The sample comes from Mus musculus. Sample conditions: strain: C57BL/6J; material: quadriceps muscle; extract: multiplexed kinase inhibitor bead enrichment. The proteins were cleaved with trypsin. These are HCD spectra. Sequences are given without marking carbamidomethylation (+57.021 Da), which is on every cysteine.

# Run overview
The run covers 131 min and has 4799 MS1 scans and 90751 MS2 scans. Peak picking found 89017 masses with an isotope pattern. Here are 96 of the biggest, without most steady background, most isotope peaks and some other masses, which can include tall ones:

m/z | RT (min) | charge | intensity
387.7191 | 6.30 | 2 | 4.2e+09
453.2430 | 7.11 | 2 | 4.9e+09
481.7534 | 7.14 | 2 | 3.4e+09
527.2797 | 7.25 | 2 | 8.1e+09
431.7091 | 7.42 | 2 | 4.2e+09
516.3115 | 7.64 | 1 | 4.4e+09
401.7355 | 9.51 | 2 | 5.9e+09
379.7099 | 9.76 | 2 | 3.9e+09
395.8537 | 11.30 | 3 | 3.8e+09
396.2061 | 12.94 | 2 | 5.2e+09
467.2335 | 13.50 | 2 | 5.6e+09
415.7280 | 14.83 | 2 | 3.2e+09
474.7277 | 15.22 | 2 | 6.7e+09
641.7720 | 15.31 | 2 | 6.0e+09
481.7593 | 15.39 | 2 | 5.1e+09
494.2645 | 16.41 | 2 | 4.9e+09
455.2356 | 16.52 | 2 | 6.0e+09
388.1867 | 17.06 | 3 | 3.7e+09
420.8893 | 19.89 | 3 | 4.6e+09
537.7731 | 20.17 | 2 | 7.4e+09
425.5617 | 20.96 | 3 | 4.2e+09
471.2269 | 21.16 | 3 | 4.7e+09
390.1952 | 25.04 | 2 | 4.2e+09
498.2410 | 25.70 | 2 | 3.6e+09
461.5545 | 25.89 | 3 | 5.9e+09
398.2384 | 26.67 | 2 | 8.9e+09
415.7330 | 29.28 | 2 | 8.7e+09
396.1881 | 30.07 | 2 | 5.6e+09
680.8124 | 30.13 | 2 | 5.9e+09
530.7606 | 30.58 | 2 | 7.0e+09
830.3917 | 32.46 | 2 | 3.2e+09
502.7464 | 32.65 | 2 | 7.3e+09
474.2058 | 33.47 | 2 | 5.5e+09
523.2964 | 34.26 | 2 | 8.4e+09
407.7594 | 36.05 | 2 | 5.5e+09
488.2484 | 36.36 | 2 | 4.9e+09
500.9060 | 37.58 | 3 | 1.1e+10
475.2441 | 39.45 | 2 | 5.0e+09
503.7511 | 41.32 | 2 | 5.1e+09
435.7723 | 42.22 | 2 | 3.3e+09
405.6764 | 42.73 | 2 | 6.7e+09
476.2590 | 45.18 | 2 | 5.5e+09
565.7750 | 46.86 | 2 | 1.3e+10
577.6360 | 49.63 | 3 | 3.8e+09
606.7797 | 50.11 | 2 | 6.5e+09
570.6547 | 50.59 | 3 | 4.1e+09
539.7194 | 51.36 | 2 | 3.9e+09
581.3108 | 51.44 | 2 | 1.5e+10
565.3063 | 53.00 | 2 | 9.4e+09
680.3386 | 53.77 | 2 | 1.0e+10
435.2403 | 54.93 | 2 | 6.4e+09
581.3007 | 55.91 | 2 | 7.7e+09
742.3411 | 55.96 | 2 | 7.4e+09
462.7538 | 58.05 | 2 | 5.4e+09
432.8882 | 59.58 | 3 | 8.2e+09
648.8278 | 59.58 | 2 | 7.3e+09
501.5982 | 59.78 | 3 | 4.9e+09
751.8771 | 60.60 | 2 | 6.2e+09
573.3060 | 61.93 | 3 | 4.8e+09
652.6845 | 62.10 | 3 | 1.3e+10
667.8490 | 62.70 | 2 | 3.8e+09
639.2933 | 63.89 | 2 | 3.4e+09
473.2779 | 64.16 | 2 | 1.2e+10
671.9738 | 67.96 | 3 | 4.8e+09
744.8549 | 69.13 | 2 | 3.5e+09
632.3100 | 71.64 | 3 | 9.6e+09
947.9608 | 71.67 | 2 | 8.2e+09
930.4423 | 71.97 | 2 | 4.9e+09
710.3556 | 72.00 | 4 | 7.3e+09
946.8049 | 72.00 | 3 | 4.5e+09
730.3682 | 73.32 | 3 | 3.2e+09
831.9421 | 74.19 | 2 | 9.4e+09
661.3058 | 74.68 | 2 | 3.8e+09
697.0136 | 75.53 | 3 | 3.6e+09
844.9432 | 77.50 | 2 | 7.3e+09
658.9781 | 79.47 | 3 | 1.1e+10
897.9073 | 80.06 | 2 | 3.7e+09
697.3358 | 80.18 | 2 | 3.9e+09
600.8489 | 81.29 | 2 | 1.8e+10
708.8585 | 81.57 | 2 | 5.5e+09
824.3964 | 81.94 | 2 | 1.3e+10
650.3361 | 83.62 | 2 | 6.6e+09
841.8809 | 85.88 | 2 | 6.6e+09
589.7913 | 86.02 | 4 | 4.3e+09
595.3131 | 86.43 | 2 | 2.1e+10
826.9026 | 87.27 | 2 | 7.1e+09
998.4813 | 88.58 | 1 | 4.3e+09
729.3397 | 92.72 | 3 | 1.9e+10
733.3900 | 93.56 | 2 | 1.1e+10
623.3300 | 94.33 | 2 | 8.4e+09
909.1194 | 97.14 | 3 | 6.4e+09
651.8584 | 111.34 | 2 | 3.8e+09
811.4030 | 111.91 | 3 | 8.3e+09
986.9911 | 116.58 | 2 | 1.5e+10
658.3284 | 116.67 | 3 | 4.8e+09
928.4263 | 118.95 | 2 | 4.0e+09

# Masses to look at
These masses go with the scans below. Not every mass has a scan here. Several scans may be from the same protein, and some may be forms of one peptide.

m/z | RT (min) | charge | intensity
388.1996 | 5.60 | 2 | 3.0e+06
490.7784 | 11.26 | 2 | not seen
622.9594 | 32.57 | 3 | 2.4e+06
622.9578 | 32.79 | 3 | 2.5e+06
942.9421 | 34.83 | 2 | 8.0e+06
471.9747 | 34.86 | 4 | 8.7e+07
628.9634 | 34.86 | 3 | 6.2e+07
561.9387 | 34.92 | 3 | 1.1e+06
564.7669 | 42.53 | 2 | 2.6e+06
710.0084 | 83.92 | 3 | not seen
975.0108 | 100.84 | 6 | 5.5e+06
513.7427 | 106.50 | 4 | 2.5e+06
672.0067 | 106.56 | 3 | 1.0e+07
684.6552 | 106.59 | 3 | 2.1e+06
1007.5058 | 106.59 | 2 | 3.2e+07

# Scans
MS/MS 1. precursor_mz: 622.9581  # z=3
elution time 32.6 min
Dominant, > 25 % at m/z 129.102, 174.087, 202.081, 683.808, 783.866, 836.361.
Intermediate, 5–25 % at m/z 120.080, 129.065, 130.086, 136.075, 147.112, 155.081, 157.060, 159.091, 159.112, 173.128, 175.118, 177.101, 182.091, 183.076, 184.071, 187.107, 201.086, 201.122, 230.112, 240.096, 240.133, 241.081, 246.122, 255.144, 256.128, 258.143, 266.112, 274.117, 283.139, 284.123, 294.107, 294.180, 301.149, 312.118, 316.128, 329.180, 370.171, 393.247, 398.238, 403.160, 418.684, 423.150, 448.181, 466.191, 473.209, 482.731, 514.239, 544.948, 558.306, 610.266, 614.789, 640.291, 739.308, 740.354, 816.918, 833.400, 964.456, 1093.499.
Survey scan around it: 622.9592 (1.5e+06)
Peak annotations: 175.118 [y1] | 473.209 [y5] | 610.266 [y6] | 739.308 [y7] | 836.361 [y8] | 418.684 [y8^2] | 964.456 [y9] | 482.731 [y9^2] | 1093.499 [y10] | 640.291 [y11^2] | 683.808 [y12^2] | 740.354 [y13^2] | 783.866 [y14^2] | 833.400 [y15^2] | 202.081 [b2] | 301.149 [b3] | 184.071 [b2-H2O] | 283.139 [b3-H2O] | 284.123 [b3-NH3] | 370.171 [b4-H2O] | 174.087 [a2] | 159.112 [SV-CO internal] | 173.128 [SL-CO internal] | 187.107 [SV internal] | 201.122 [SL internal] | 240.133 [EK-H2O internal] | 246.122 [SW-CO internal] | 258.143 [EK internal] | 274.117 [SW internal] | 316.128 [WE internal] | 403.160 [SWE internal] | 159.091 [imm. W]
Call: NSVSLSWEKPEHD[-18.0106]GGSR
How sure: 0.60
Also possible: NSVSLSWEKPEHDGGS[-18.0106]R (0.30)
Source protein: Titin (Ttn, A2ASS6)

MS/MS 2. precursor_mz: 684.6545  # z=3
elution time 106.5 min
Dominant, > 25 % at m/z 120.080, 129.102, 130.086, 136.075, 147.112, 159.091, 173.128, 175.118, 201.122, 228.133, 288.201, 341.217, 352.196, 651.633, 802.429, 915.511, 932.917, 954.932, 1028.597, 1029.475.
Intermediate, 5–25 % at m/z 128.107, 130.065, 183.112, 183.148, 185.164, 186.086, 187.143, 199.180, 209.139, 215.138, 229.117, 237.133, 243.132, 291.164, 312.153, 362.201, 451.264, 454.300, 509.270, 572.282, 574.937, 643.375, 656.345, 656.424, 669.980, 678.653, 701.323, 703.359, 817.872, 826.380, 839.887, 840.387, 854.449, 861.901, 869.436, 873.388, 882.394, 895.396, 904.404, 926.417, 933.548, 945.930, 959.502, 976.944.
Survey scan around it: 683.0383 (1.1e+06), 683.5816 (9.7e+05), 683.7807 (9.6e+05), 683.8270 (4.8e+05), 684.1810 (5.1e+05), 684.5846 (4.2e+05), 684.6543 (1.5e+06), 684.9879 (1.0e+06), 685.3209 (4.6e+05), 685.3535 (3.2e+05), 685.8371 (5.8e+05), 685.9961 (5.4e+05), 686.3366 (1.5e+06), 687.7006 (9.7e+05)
Peak annotations: 175.118 [y1] | 572.282 [y4] | 701.323 [y5] | 826.380 [y14^2] | 861.901 [y15^2] | 574.937 [y15^3] | 926.417 [y16^2] | 976.944 [y17^2] | 651.633 [y17^3] | 201.122 [b2] | 817.872 [y14-NH3^2] | 183.112 [b2-H2O] | 312.153 [b3-H2O] | 173.128 [a2] | 678.653 [precursor-H2O^3] | 120.080 [imm. F] | 136.075 [imm. Y]
Call: VTEATITGLIQGEEYSFR plus a calcium ion in place of two protons (+37.947 Da), site not determined
How sure: 0.40
Source protein: Titin (Ttn, A2ASS6), if the peptide is right

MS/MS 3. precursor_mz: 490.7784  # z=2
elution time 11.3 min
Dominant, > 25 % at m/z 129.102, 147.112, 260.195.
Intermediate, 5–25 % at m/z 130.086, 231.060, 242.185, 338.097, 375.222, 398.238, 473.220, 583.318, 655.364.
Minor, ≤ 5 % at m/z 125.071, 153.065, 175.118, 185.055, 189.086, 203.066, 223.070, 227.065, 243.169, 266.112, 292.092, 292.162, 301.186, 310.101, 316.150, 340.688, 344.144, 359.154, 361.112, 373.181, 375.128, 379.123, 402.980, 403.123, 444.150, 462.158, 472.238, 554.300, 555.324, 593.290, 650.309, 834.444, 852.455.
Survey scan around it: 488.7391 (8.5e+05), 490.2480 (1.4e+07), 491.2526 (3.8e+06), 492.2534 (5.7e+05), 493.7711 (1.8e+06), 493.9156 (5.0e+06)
Peak annotations: 147.112 [y1] | 301.186 [y3] | 398.238 [y4] | 373.181 [b3] | 583.318 [b5] | 292.162 [b5^2] | 340.688 [b6^2] | 834.444 [b8] | 129.102 [y1-H2O] | 130.086 [y1-NH3] | 189.086 [a2] | 555.324 [a5]
Call: SERPLPPGK
How sure: 0.95
Source protein: Titin (Ttn, A2ASS6)

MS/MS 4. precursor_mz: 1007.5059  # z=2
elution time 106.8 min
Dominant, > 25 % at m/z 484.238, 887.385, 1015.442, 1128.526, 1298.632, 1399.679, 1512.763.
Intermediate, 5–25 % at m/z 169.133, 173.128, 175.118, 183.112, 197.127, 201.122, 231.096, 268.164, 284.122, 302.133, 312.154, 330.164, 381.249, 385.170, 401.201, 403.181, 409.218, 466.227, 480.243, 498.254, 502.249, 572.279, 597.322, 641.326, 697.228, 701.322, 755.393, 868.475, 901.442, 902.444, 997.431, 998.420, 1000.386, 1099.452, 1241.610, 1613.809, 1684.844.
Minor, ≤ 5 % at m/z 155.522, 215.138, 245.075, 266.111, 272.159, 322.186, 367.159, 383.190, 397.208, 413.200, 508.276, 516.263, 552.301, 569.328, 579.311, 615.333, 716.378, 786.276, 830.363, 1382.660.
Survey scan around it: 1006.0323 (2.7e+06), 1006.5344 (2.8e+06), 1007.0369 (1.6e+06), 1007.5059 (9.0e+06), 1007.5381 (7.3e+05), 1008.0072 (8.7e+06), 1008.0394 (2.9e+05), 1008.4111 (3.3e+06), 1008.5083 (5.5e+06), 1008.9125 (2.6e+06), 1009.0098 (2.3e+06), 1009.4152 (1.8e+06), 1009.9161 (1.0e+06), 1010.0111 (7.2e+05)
Peak annotations: 175.118 [y1] | 322.186 [y2] | 409.218 [y3] | 572.279 [y4] | 701.322 [y5] | 830.363 [y6] | 887.385 [y7] | 1015.442 [y8] | 1128.526 [y9] | 1241.610 [y10] | 1298.632 [y11] | 1399.679 [y12] | 1512.763 [y13] | 1613.809 [y14] | 1684.844 [y15] | 201.122 [b2] | 330.164 [b3] | 401.201 [b4] | 502.249 [b5] | 615.333 [b6] | 716.378 [b7] | 997.431 [y8-H2O] | 998.420 [y8-NH3] | 1382.660 [y12-NH3] | 183.112 [b2-H2O] | 312.154 [b3-H2O] | 383.190 [b4-H2O] | 484.238 [b5-H2O] | 597.322 [b6-H2O] | 755.393 [b8-H2O] | 868.475 [b9-H2O] | 173.128 [a2] | 197.127 [TI-H2O internal] | 215.138 [TI internal] | 231.096 [TE internal] | 272.159 [ITG internal] | 284.122 [TEA-H2O internal] | 302.133 [TEA internal] | 403.181 [TEAT internal]
Call: VTEATITGLIQGEEYSFR
How sure: 0.99
Source protein: Titin (Ttn, A2ASS6)

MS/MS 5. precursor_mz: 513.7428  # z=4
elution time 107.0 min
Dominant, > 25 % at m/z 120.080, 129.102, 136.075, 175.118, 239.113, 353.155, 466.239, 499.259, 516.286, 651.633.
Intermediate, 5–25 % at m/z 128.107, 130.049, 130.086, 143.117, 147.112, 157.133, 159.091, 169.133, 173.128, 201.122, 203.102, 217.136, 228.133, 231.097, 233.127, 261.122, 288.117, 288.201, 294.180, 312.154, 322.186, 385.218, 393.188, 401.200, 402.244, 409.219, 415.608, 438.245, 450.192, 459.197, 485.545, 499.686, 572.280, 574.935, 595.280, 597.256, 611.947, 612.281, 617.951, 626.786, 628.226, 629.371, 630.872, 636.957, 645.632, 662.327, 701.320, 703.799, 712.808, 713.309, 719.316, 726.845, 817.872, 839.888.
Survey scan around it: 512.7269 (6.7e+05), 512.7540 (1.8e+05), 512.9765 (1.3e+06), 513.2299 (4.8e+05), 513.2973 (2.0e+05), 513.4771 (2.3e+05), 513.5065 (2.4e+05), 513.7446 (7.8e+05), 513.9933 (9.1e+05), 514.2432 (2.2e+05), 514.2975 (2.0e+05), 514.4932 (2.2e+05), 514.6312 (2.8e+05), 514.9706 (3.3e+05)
Peak annotations: 175.118 [y1] | 322.186 [y2] | 409.219 [y3] | 572.280 [y4] | 701.320 [y5] | 719.316 [y12^2] | 201.122 [b2] | 401.200 [b4] | 817.872 [y14-NH3^2] | 312.154 [b3-H2O] | 173.128 [a2] | 120.080 [imm. F] | 136.075 [imm. Y]
Call: VTEATITGLIQGEEYSFR plus a calcium ion in place of two protons (+37.947 Da), site not determined
How sure: 0.40
Source protein: Titin (Ttn, A2ASS6), if the peptide is right

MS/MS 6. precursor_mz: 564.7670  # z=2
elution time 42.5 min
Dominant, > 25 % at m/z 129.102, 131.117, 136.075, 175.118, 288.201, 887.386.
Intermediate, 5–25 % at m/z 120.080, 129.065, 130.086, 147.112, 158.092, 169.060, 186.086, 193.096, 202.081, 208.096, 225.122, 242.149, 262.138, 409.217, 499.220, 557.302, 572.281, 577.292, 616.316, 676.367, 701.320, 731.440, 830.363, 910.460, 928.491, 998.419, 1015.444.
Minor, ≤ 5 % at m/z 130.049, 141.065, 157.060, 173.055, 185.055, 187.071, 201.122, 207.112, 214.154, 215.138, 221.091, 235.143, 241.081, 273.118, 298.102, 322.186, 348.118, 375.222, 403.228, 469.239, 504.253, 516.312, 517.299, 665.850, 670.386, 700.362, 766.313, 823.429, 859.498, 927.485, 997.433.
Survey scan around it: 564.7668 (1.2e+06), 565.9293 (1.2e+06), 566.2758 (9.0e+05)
Compared with scan 4, this peptide measures about 885.48 Da lighter. Recurring here: scan 4's y1, y2, y3, y4, y5, y6, y7 and y8.
Peak annotations: 175.118 [y1] | 322.186 [y2] | 409.217 [y3] | 572.281 [y4] | 701.320 [y5] | 830.363 [y6] | 887.386 [y7] | 1015.444 [y8] | 242.149 [b2] | 158.092 [y1-NH3] | 997.433 [y8-H2O] | 998.419 [y8-NH3] | 499.220 [y8-H2O^2] | 225.122 [b2-NH3] | 214.154 [a2] | 169.060 [GE-H2O internal] | 186.086 [QG internal] | 187.071 [GE internal] | 120.080 [imm. F] | 136.075 [imm. Y]
Call: IQGEEYSFR
How sure: 0.99
Source protein: Titin (Ttn, A2ASS6)

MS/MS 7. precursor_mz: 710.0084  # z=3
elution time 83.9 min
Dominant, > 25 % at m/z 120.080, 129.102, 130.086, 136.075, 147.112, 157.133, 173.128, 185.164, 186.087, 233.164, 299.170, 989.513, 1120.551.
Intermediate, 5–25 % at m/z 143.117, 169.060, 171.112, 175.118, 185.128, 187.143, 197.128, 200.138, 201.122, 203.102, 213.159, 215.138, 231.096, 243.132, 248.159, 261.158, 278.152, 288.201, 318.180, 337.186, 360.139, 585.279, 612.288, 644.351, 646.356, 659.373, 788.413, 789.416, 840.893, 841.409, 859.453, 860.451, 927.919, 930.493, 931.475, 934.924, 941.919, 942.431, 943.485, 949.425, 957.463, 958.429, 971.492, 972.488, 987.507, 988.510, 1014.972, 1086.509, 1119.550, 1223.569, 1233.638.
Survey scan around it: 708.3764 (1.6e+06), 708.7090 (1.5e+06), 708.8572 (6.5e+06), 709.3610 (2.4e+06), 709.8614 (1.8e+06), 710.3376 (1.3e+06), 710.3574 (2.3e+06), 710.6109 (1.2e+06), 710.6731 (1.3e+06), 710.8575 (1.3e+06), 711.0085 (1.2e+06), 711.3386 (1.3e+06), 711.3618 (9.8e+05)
Peak annotations: 147.112 [y1] | 931.475 [y9] | 958.429 [y18^2] | 1014.972 [y19^2] | 213.159 [b2] | 129.102 [y1-H2O] | 130.086 [y1-NH3] | 949.425 [y18-H2O^2] | 185.164 [a2] | 136.075 [imm. Y]
Call: VLAENEYGIGLPAETAESVK, carrying a potassium ion in place of a proton (+37.956 Da) at an undetermined site
How sure: 0.30
Source protein: Titin (Ttn, A2ASS6), if the peptide is right

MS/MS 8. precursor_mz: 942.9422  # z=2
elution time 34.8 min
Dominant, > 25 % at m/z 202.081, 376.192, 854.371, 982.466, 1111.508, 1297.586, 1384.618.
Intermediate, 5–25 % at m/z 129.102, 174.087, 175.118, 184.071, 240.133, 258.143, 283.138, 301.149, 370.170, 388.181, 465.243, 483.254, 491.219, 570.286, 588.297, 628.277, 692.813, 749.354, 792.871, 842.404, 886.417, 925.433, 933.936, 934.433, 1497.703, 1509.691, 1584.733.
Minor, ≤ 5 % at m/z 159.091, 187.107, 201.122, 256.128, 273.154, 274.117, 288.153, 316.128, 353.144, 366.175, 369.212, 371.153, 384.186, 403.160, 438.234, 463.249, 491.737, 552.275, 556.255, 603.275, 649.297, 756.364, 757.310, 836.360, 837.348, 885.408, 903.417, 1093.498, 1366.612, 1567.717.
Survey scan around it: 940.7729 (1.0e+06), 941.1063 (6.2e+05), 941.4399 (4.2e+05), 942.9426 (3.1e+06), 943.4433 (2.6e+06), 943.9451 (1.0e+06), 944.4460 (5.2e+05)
Peak annotations: 175.118 [y1] | 376.192 [y4] | 491.219 [y5] | 628.277 [y6] | 854.371 [y8] | 982.466 [y9] | 491.737 [y9^2] | 1111.508 [y10] | 556.255 [y10^2] | 1297.586 [y11] | 649.297 [y11^2] | 1384.618 [y12] | 692.813 [y12^2] | 1497.703 [y13] | 749.354 [y13^2] | 1584.733 [y14] | 792.871 [y14^2] | 842.404 [y15^2] | 202.081 [b2] | 301.149 [b3] | 388.181 [b4] | 588.297 [b6] | 903.417 [b8] | 1509.691 [b13] | 836.360 [y8-H2O] | 837.348 [y8-NH3] | 1093.498 [y10-H2O] | 1366.612 [y12-H2O] | 1567.717 [y14-NH3] | 184.071 [b2-H2O] | 283.138 [b3-H2O] | 370.170 [b4-H2O] | 371.153 [b4-NH3] | 483.254 [b5-H2O] | 570.286 [b6-H2O] | 756.364 [b7-H2O] | 885.408 [b8-H2O] | 174.087 [a2] | 273.154 [a3] | 933.936 [precursor-H2O^2] | 934.433 [precursor-NH3^2] | 187.107 [SV internal] | 201.122 [SL internal] | 240.133 [EK-H2O internal] | 258.143 [EK internal] | 274.117 [SW internal] | 288.153 [SLS internal] | 316.128 [WE internal] | 403.160 [SWE internal] | 159.091 [imm. W]
Call: NSVSLSWEKPEHDGGSR
How sure: 0.99
Source protein: Titin (Ttn, A2ASS6)

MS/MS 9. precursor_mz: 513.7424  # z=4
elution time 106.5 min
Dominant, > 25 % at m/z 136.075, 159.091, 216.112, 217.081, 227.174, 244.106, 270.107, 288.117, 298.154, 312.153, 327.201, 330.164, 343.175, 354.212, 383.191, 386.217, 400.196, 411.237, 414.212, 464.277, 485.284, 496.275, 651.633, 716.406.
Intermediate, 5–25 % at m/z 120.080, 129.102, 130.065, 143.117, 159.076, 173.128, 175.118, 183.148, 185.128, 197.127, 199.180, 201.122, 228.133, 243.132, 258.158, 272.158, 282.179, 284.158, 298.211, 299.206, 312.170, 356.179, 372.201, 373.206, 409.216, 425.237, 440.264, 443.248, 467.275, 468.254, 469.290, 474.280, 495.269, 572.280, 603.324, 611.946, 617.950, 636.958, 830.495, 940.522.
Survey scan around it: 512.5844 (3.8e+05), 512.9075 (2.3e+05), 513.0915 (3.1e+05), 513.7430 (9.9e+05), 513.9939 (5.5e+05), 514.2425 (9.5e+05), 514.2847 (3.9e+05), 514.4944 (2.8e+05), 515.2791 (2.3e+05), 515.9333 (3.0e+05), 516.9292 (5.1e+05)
Peak annotations: 175.118 [y1] | 409.216 [y3] | 572.280 [y4] | 201.122 [b2] | 330.164 [b3] | 312.153 [b3-H2O] | 383.191 [b4-H2O] | 173.128 [a2] | 120.080 [imm. F] | 136.075 [imm. Y]
Call: VTEATITGLIQGEEYSFR with a calcium ion in place of two protons (+37.947 Da); the site is not settled
How sure: 0.40
Source protein: Titin (Ttn, A2ASS6), if the peptide is right

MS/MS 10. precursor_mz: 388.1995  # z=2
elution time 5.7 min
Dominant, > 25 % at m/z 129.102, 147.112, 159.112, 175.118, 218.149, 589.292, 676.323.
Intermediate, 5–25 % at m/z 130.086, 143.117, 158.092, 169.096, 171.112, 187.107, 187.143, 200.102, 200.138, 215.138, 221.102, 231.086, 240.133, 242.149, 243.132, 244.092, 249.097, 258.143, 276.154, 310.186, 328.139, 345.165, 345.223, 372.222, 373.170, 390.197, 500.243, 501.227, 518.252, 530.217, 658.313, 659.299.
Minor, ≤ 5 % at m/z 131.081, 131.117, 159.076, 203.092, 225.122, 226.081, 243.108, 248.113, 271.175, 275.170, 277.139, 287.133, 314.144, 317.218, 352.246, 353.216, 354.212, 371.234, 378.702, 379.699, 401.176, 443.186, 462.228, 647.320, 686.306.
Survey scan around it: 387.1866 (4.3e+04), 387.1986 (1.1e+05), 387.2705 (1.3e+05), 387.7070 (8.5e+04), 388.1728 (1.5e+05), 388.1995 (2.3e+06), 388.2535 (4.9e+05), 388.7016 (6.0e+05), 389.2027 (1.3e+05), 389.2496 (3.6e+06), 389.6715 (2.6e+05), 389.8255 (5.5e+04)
Peak annotations: 147.112 [y1] | 276.154 [y2] | 390.197 [y3] | 518.252 [y4] | 589.292 [y5] | 676.323 [y6] | 187.107 [b2] | 258.143 [b3] | 500.243 [b5] | 129.102 [y1-H2O] | 130.086 [y1-NH3] | 373.170 [y3-NH3] | 501.227 [y4-NH3] | 658.313 [y6-H2O] | 659.299 [y6-NH3] | 169.096 [b2-H2O] | 240.133 [b3-H2O] | 159.112 [a2] | 131.081 [SA-CO internal] | 159.076 [SA internal] | 200.102 [AQ internal] | 226.081 [NE-H2O internal] | 243.108 [QN internal] | 244.092 [NE internal] | 287.133 [SAQ internal] | 314.144 [AQN internal] | 401.176 [SAQN internal] | 443.186 [AQNE internal]
Call: VSAQNEK
How sure: 0.99
Source protein: Titin (Ttn, A2ASS6)

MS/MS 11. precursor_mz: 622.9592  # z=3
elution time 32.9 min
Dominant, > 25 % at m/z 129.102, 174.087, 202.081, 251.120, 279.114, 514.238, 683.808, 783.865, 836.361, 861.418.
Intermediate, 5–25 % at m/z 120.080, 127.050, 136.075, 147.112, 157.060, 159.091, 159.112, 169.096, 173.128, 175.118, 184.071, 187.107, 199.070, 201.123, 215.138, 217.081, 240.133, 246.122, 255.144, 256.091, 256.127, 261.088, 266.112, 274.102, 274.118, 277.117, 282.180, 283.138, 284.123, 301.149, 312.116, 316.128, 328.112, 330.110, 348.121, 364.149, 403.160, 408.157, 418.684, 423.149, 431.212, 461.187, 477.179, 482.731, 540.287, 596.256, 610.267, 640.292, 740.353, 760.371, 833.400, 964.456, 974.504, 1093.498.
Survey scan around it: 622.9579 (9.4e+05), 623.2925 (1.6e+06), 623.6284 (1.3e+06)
Relative to scan 8, this peptide measures about 18.01 Da lighter. Shared peaks include that scan's b2, b3 and y1. Moved by the same mass, divided by the ion's charge: scan 8's y6 to 610.267, y8 to 836.361, y9 to 964.456, y9^2 to 482.731, y10 to 1093.498.
Peak annotations: 175.118 [y1] | 610.267 [y6] | 836.361 [y8] | 418.684 [y8^2] | 964.456 [y9] | 482.731 [y9^2] | 1093.498 [y10] | 640.292 [y11^2] | 683.808 [y12^2] | 740.353 [y13^2] | 783.865 [y14^2] | 833.400 [y15^2] | 202.081 [b2] | 301.149 [b3] | 184.071 [b2-H2O] | 283.138 [b3-H2O] | 284.123 [b3-NH3] | 174.087 [a2] | 159.112 [SV-CO internal] | 169.096 [SV-H2O internal] | 173.128 [SL-CO internal] | 187.107 [SV internal] | 201.123 [SL internal] | 246.122 [SW-CO internal] | 274.118 [SW internal] | 316.128 [WE internal] | 403.160 [SWE internal] | 159.091 [imm. W]
Call: NSVSLSWEKPEHD[-18.0106]GGSR
How sure: 0.60
Also possible: NSVSLSWEKPEHDGGS[-18.0106]R (0.30)
Source protein: Titin (Ttn, A2ASS6)

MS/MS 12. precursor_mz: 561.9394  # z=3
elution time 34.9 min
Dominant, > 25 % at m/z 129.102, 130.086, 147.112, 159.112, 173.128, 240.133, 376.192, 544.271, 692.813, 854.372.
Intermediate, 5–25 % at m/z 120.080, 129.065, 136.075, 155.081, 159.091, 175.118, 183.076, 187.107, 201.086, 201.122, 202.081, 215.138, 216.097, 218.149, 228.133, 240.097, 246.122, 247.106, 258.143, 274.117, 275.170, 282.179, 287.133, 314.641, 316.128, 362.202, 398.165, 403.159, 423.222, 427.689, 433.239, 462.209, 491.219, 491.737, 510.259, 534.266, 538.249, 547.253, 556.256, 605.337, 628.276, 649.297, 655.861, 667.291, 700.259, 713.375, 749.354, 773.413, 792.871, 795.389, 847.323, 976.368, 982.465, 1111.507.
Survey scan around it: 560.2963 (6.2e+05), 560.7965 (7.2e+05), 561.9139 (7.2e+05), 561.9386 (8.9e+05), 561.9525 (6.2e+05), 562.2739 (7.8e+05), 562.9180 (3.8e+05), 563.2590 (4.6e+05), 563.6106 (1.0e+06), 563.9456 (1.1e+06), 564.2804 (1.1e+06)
Compared with scan 8, this peptide measures about 201.07 Da lighter. Recurring here: scan 8's y9, y9^2, y10, y10^2, y11^2, y12^2, y13^2 and y14^2. Shifted by that mass: scan 8's b4 to 187.107 (b2 here).
Peak annotations: 175.118 [y1] | 376.192 [y4] | 491.219 [y5] | 628.276 [y6] | 314.641 [y6^2] | 854.372 [y8] | 427.689 [y8^2] | 982.465 [y9] | 491.737 [y9^2] | 1111.507 [y10] | 556.256 [y10^2] | 649.297 [y11^2] | 692.813 [y12^2] | 462.209 [y12^3] | 749.354 [y13^2] | 792.871 [y14^2] | 187.107 [b2] | 547.253 [y10-H2O^2] | 282.179 [b3-H2O] | 159.112 [a2] | 173.128 [SL-CO internal] | 201.122 [SL internal] | 202.081 [GGS internal] | 240.133 [EK-H2O internal] | 246.122 [SW-CO internal] | 258.143 [EK internal] | 274.117 [SW internal] | 316.128 [WE internal] | 403.159 [SWE internal] | 159.091 [imm. W]
Call: VSLSWEKPEHDGGSR
How sure: 0.99
Source protein: Titin (Ttn, A2ASS6)

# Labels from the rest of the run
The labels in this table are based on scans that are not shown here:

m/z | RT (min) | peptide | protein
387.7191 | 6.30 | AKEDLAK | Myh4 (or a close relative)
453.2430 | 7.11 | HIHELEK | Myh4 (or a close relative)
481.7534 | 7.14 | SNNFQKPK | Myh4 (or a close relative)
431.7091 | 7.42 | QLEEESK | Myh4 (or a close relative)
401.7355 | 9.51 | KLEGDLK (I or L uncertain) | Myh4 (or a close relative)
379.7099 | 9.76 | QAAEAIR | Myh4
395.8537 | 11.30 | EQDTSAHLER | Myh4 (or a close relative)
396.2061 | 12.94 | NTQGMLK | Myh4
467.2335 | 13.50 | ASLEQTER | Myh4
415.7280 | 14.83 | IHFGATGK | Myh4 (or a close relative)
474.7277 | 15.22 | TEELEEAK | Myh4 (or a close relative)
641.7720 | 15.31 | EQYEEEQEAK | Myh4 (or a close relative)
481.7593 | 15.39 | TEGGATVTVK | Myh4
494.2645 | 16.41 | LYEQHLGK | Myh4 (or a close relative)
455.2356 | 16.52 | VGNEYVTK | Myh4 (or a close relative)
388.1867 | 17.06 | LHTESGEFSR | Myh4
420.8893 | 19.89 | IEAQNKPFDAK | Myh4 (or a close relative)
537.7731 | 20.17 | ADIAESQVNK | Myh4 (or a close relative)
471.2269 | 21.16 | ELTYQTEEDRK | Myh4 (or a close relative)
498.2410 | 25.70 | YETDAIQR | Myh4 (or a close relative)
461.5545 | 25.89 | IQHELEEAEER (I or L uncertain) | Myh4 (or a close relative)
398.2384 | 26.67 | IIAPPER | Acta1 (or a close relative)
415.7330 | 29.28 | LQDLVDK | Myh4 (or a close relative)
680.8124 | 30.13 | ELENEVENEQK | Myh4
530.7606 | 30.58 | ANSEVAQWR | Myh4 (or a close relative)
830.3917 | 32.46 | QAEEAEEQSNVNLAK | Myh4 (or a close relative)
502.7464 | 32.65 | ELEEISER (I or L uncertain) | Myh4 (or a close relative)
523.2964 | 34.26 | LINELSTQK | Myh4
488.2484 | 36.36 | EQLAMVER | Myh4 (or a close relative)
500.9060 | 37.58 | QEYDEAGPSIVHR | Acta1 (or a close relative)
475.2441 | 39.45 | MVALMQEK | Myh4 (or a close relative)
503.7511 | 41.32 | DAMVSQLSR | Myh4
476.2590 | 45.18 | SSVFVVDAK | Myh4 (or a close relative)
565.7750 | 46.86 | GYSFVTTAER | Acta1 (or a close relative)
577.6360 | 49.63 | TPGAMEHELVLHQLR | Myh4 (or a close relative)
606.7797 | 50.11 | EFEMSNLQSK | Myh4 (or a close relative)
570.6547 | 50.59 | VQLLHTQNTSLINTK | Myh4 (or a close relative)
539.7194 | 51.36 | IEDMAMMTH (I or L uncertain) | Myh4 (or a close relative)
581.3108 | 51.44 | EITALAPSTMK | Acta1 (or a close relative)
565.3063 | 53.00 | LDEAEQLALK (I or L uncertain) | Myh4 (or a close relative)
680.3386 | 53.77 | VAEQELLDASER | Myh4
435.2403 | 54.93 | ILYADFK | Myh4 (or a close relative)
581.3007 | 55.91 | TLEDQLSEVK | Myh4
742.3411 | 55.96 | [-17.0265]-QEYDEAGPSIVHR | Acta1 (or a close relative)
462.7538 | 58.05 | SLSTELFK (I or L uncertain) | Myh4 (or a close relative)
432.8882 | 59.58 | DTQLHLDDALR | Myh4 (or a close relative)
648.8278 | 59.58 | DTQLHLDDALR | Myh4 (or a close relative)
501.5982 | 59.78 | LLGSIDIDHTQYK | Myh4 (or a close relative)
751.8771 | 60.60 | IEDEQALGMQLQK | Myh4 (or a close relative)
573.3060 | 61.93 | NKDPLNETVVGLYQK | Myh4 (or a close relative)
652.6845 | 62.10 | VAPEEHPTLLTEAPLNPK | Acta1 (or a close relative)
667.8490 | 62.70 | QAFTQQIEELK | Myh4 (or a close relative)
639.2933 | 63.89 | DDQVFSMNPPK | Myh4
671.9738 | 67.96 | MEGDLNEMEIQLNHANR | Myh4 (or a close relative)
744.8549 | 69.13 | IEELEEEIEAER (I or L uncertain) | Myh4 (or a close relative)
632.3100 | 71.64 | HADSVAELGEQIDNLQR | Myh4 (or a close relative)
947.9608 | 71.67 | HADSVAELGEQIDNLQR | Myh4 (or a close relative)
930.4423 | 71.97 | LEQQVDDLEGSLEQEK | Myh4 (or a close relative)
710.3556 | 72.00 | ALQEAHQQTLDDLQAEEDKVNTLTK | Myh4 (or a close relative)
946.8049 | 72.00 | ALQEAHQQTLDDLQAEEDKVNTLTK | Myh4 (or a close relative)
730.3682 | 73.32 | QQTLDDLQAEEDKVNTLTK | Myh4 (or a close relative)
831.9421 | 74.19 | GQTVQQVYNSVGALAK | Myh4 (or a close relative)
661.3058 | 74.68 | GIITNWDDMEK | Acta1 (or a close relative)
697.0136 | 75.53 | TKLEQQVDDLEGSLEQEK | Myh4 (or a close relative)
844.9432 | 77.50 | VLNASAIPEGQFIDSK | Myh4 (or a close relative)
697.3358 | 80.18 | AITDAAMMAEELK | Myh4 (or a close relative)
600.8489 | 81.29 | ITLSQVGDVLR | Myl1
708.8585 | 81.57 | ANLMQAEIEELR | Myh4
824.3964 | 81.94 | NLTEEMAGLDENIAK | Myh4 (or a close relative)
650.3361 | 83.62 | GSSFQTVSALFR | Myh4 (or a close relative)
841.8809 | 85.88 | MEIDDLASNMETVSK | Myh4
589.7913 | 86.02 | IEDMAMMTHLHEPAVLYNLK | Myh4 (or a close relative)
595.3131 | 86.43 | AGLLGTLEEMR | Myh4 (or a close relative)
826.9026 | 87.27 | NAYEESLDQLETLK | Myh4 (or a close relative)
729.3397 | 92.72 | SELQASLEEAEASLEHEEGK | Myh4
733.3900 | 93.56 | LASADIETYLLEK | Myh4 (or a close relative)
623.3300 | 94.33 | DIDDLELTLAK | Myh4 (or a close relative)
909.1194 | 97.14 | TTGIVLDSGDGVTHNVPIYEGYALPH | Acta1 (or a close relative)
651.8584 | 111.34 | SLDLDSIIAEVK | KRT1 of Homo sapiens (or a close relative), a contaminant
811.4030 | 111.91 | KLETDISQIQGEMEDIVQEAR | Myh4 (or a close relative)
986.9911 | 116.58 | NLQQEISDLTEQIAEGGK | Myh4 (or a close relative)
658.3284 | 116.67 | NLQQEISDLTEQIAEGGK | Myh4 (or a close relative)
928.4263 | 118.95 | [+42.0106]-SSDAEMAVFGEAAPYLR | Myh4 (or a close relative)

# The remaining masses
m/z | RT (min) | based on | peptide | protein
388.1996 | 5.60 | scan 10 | VSAQNEK | Ttn
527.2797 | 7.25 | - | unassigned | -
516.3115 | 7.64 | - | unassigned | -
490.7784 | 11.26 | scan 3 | SERPLPPGK | Ttn
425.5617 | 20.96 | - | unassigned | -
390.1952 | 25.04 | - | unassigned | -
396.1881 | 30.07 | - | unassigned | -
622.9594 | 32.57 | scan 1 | NSVSLSWEKPEHD[-18.0106]GGSR (site uncertain) | Ttn
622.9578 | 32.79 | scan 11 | NSVSLSWEKPEHD[-18.0106]GGSR (site uncertain) | Ttn
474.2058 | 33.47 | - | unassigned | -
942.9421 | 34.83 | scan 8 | NSVSLSWEKPEHDGGSR | Ttn
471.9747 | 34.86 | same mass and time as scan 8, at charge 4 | NSVSLSWEKPEHDGGSR | Ttn
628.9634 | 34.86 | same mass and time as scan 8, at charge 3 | NSVSLSWEKPEHDGGSR | Ttn
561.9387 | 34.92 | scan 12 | VSLSWEKPEHDGGSR | Ttn
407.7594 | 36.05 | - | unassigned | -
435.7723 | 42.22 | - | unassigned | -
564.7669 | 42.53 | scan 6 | IQGEEYSFR | Ttn
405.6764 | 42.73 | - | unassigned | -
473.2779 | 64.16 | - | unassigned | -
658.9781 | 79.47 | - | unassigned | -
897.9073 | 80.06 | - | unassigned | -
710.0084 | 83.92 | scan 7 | VLAENEYGIGLPAETAESVK and a potassium ion in place of a proton (+37.956 Da), position not fixed by the fragments (only a guess) | Ttn, if the peptide is right
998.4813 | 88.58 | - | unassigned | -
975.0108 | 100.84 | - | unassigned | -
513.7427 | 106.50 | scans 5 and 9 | VTEATITGLIQGEEYSFR and a calcium ion in place of two protons (+37.947 Da), position not fixed by the fragments (only a guess) | Ttn, if the peptide is right
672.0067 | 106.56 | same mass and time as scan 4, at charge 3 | VTEATITGLIQGEEYSFR | Ttn
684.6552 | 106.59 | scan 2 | VTEATITGLIQGEEYSFR, carrying a calcium ion in place of two protons (+37.947 Da) at an undetermined site (only a guess) | Ttn, if the peptide is right
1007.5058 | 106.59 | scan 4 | VTEATITGLIQGEEYSFR | Ttn

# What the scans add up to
- Scans 1, 3, 4, 6, 8, 10, 11 and 12: 6 peptides of Titin (Ttn, A2ASS6). These scans cover residues 23835-23843, 23852-23868 and 23892-23916 of its 35213 residues. Scans 2, 5, 7 and 9 may belong here too.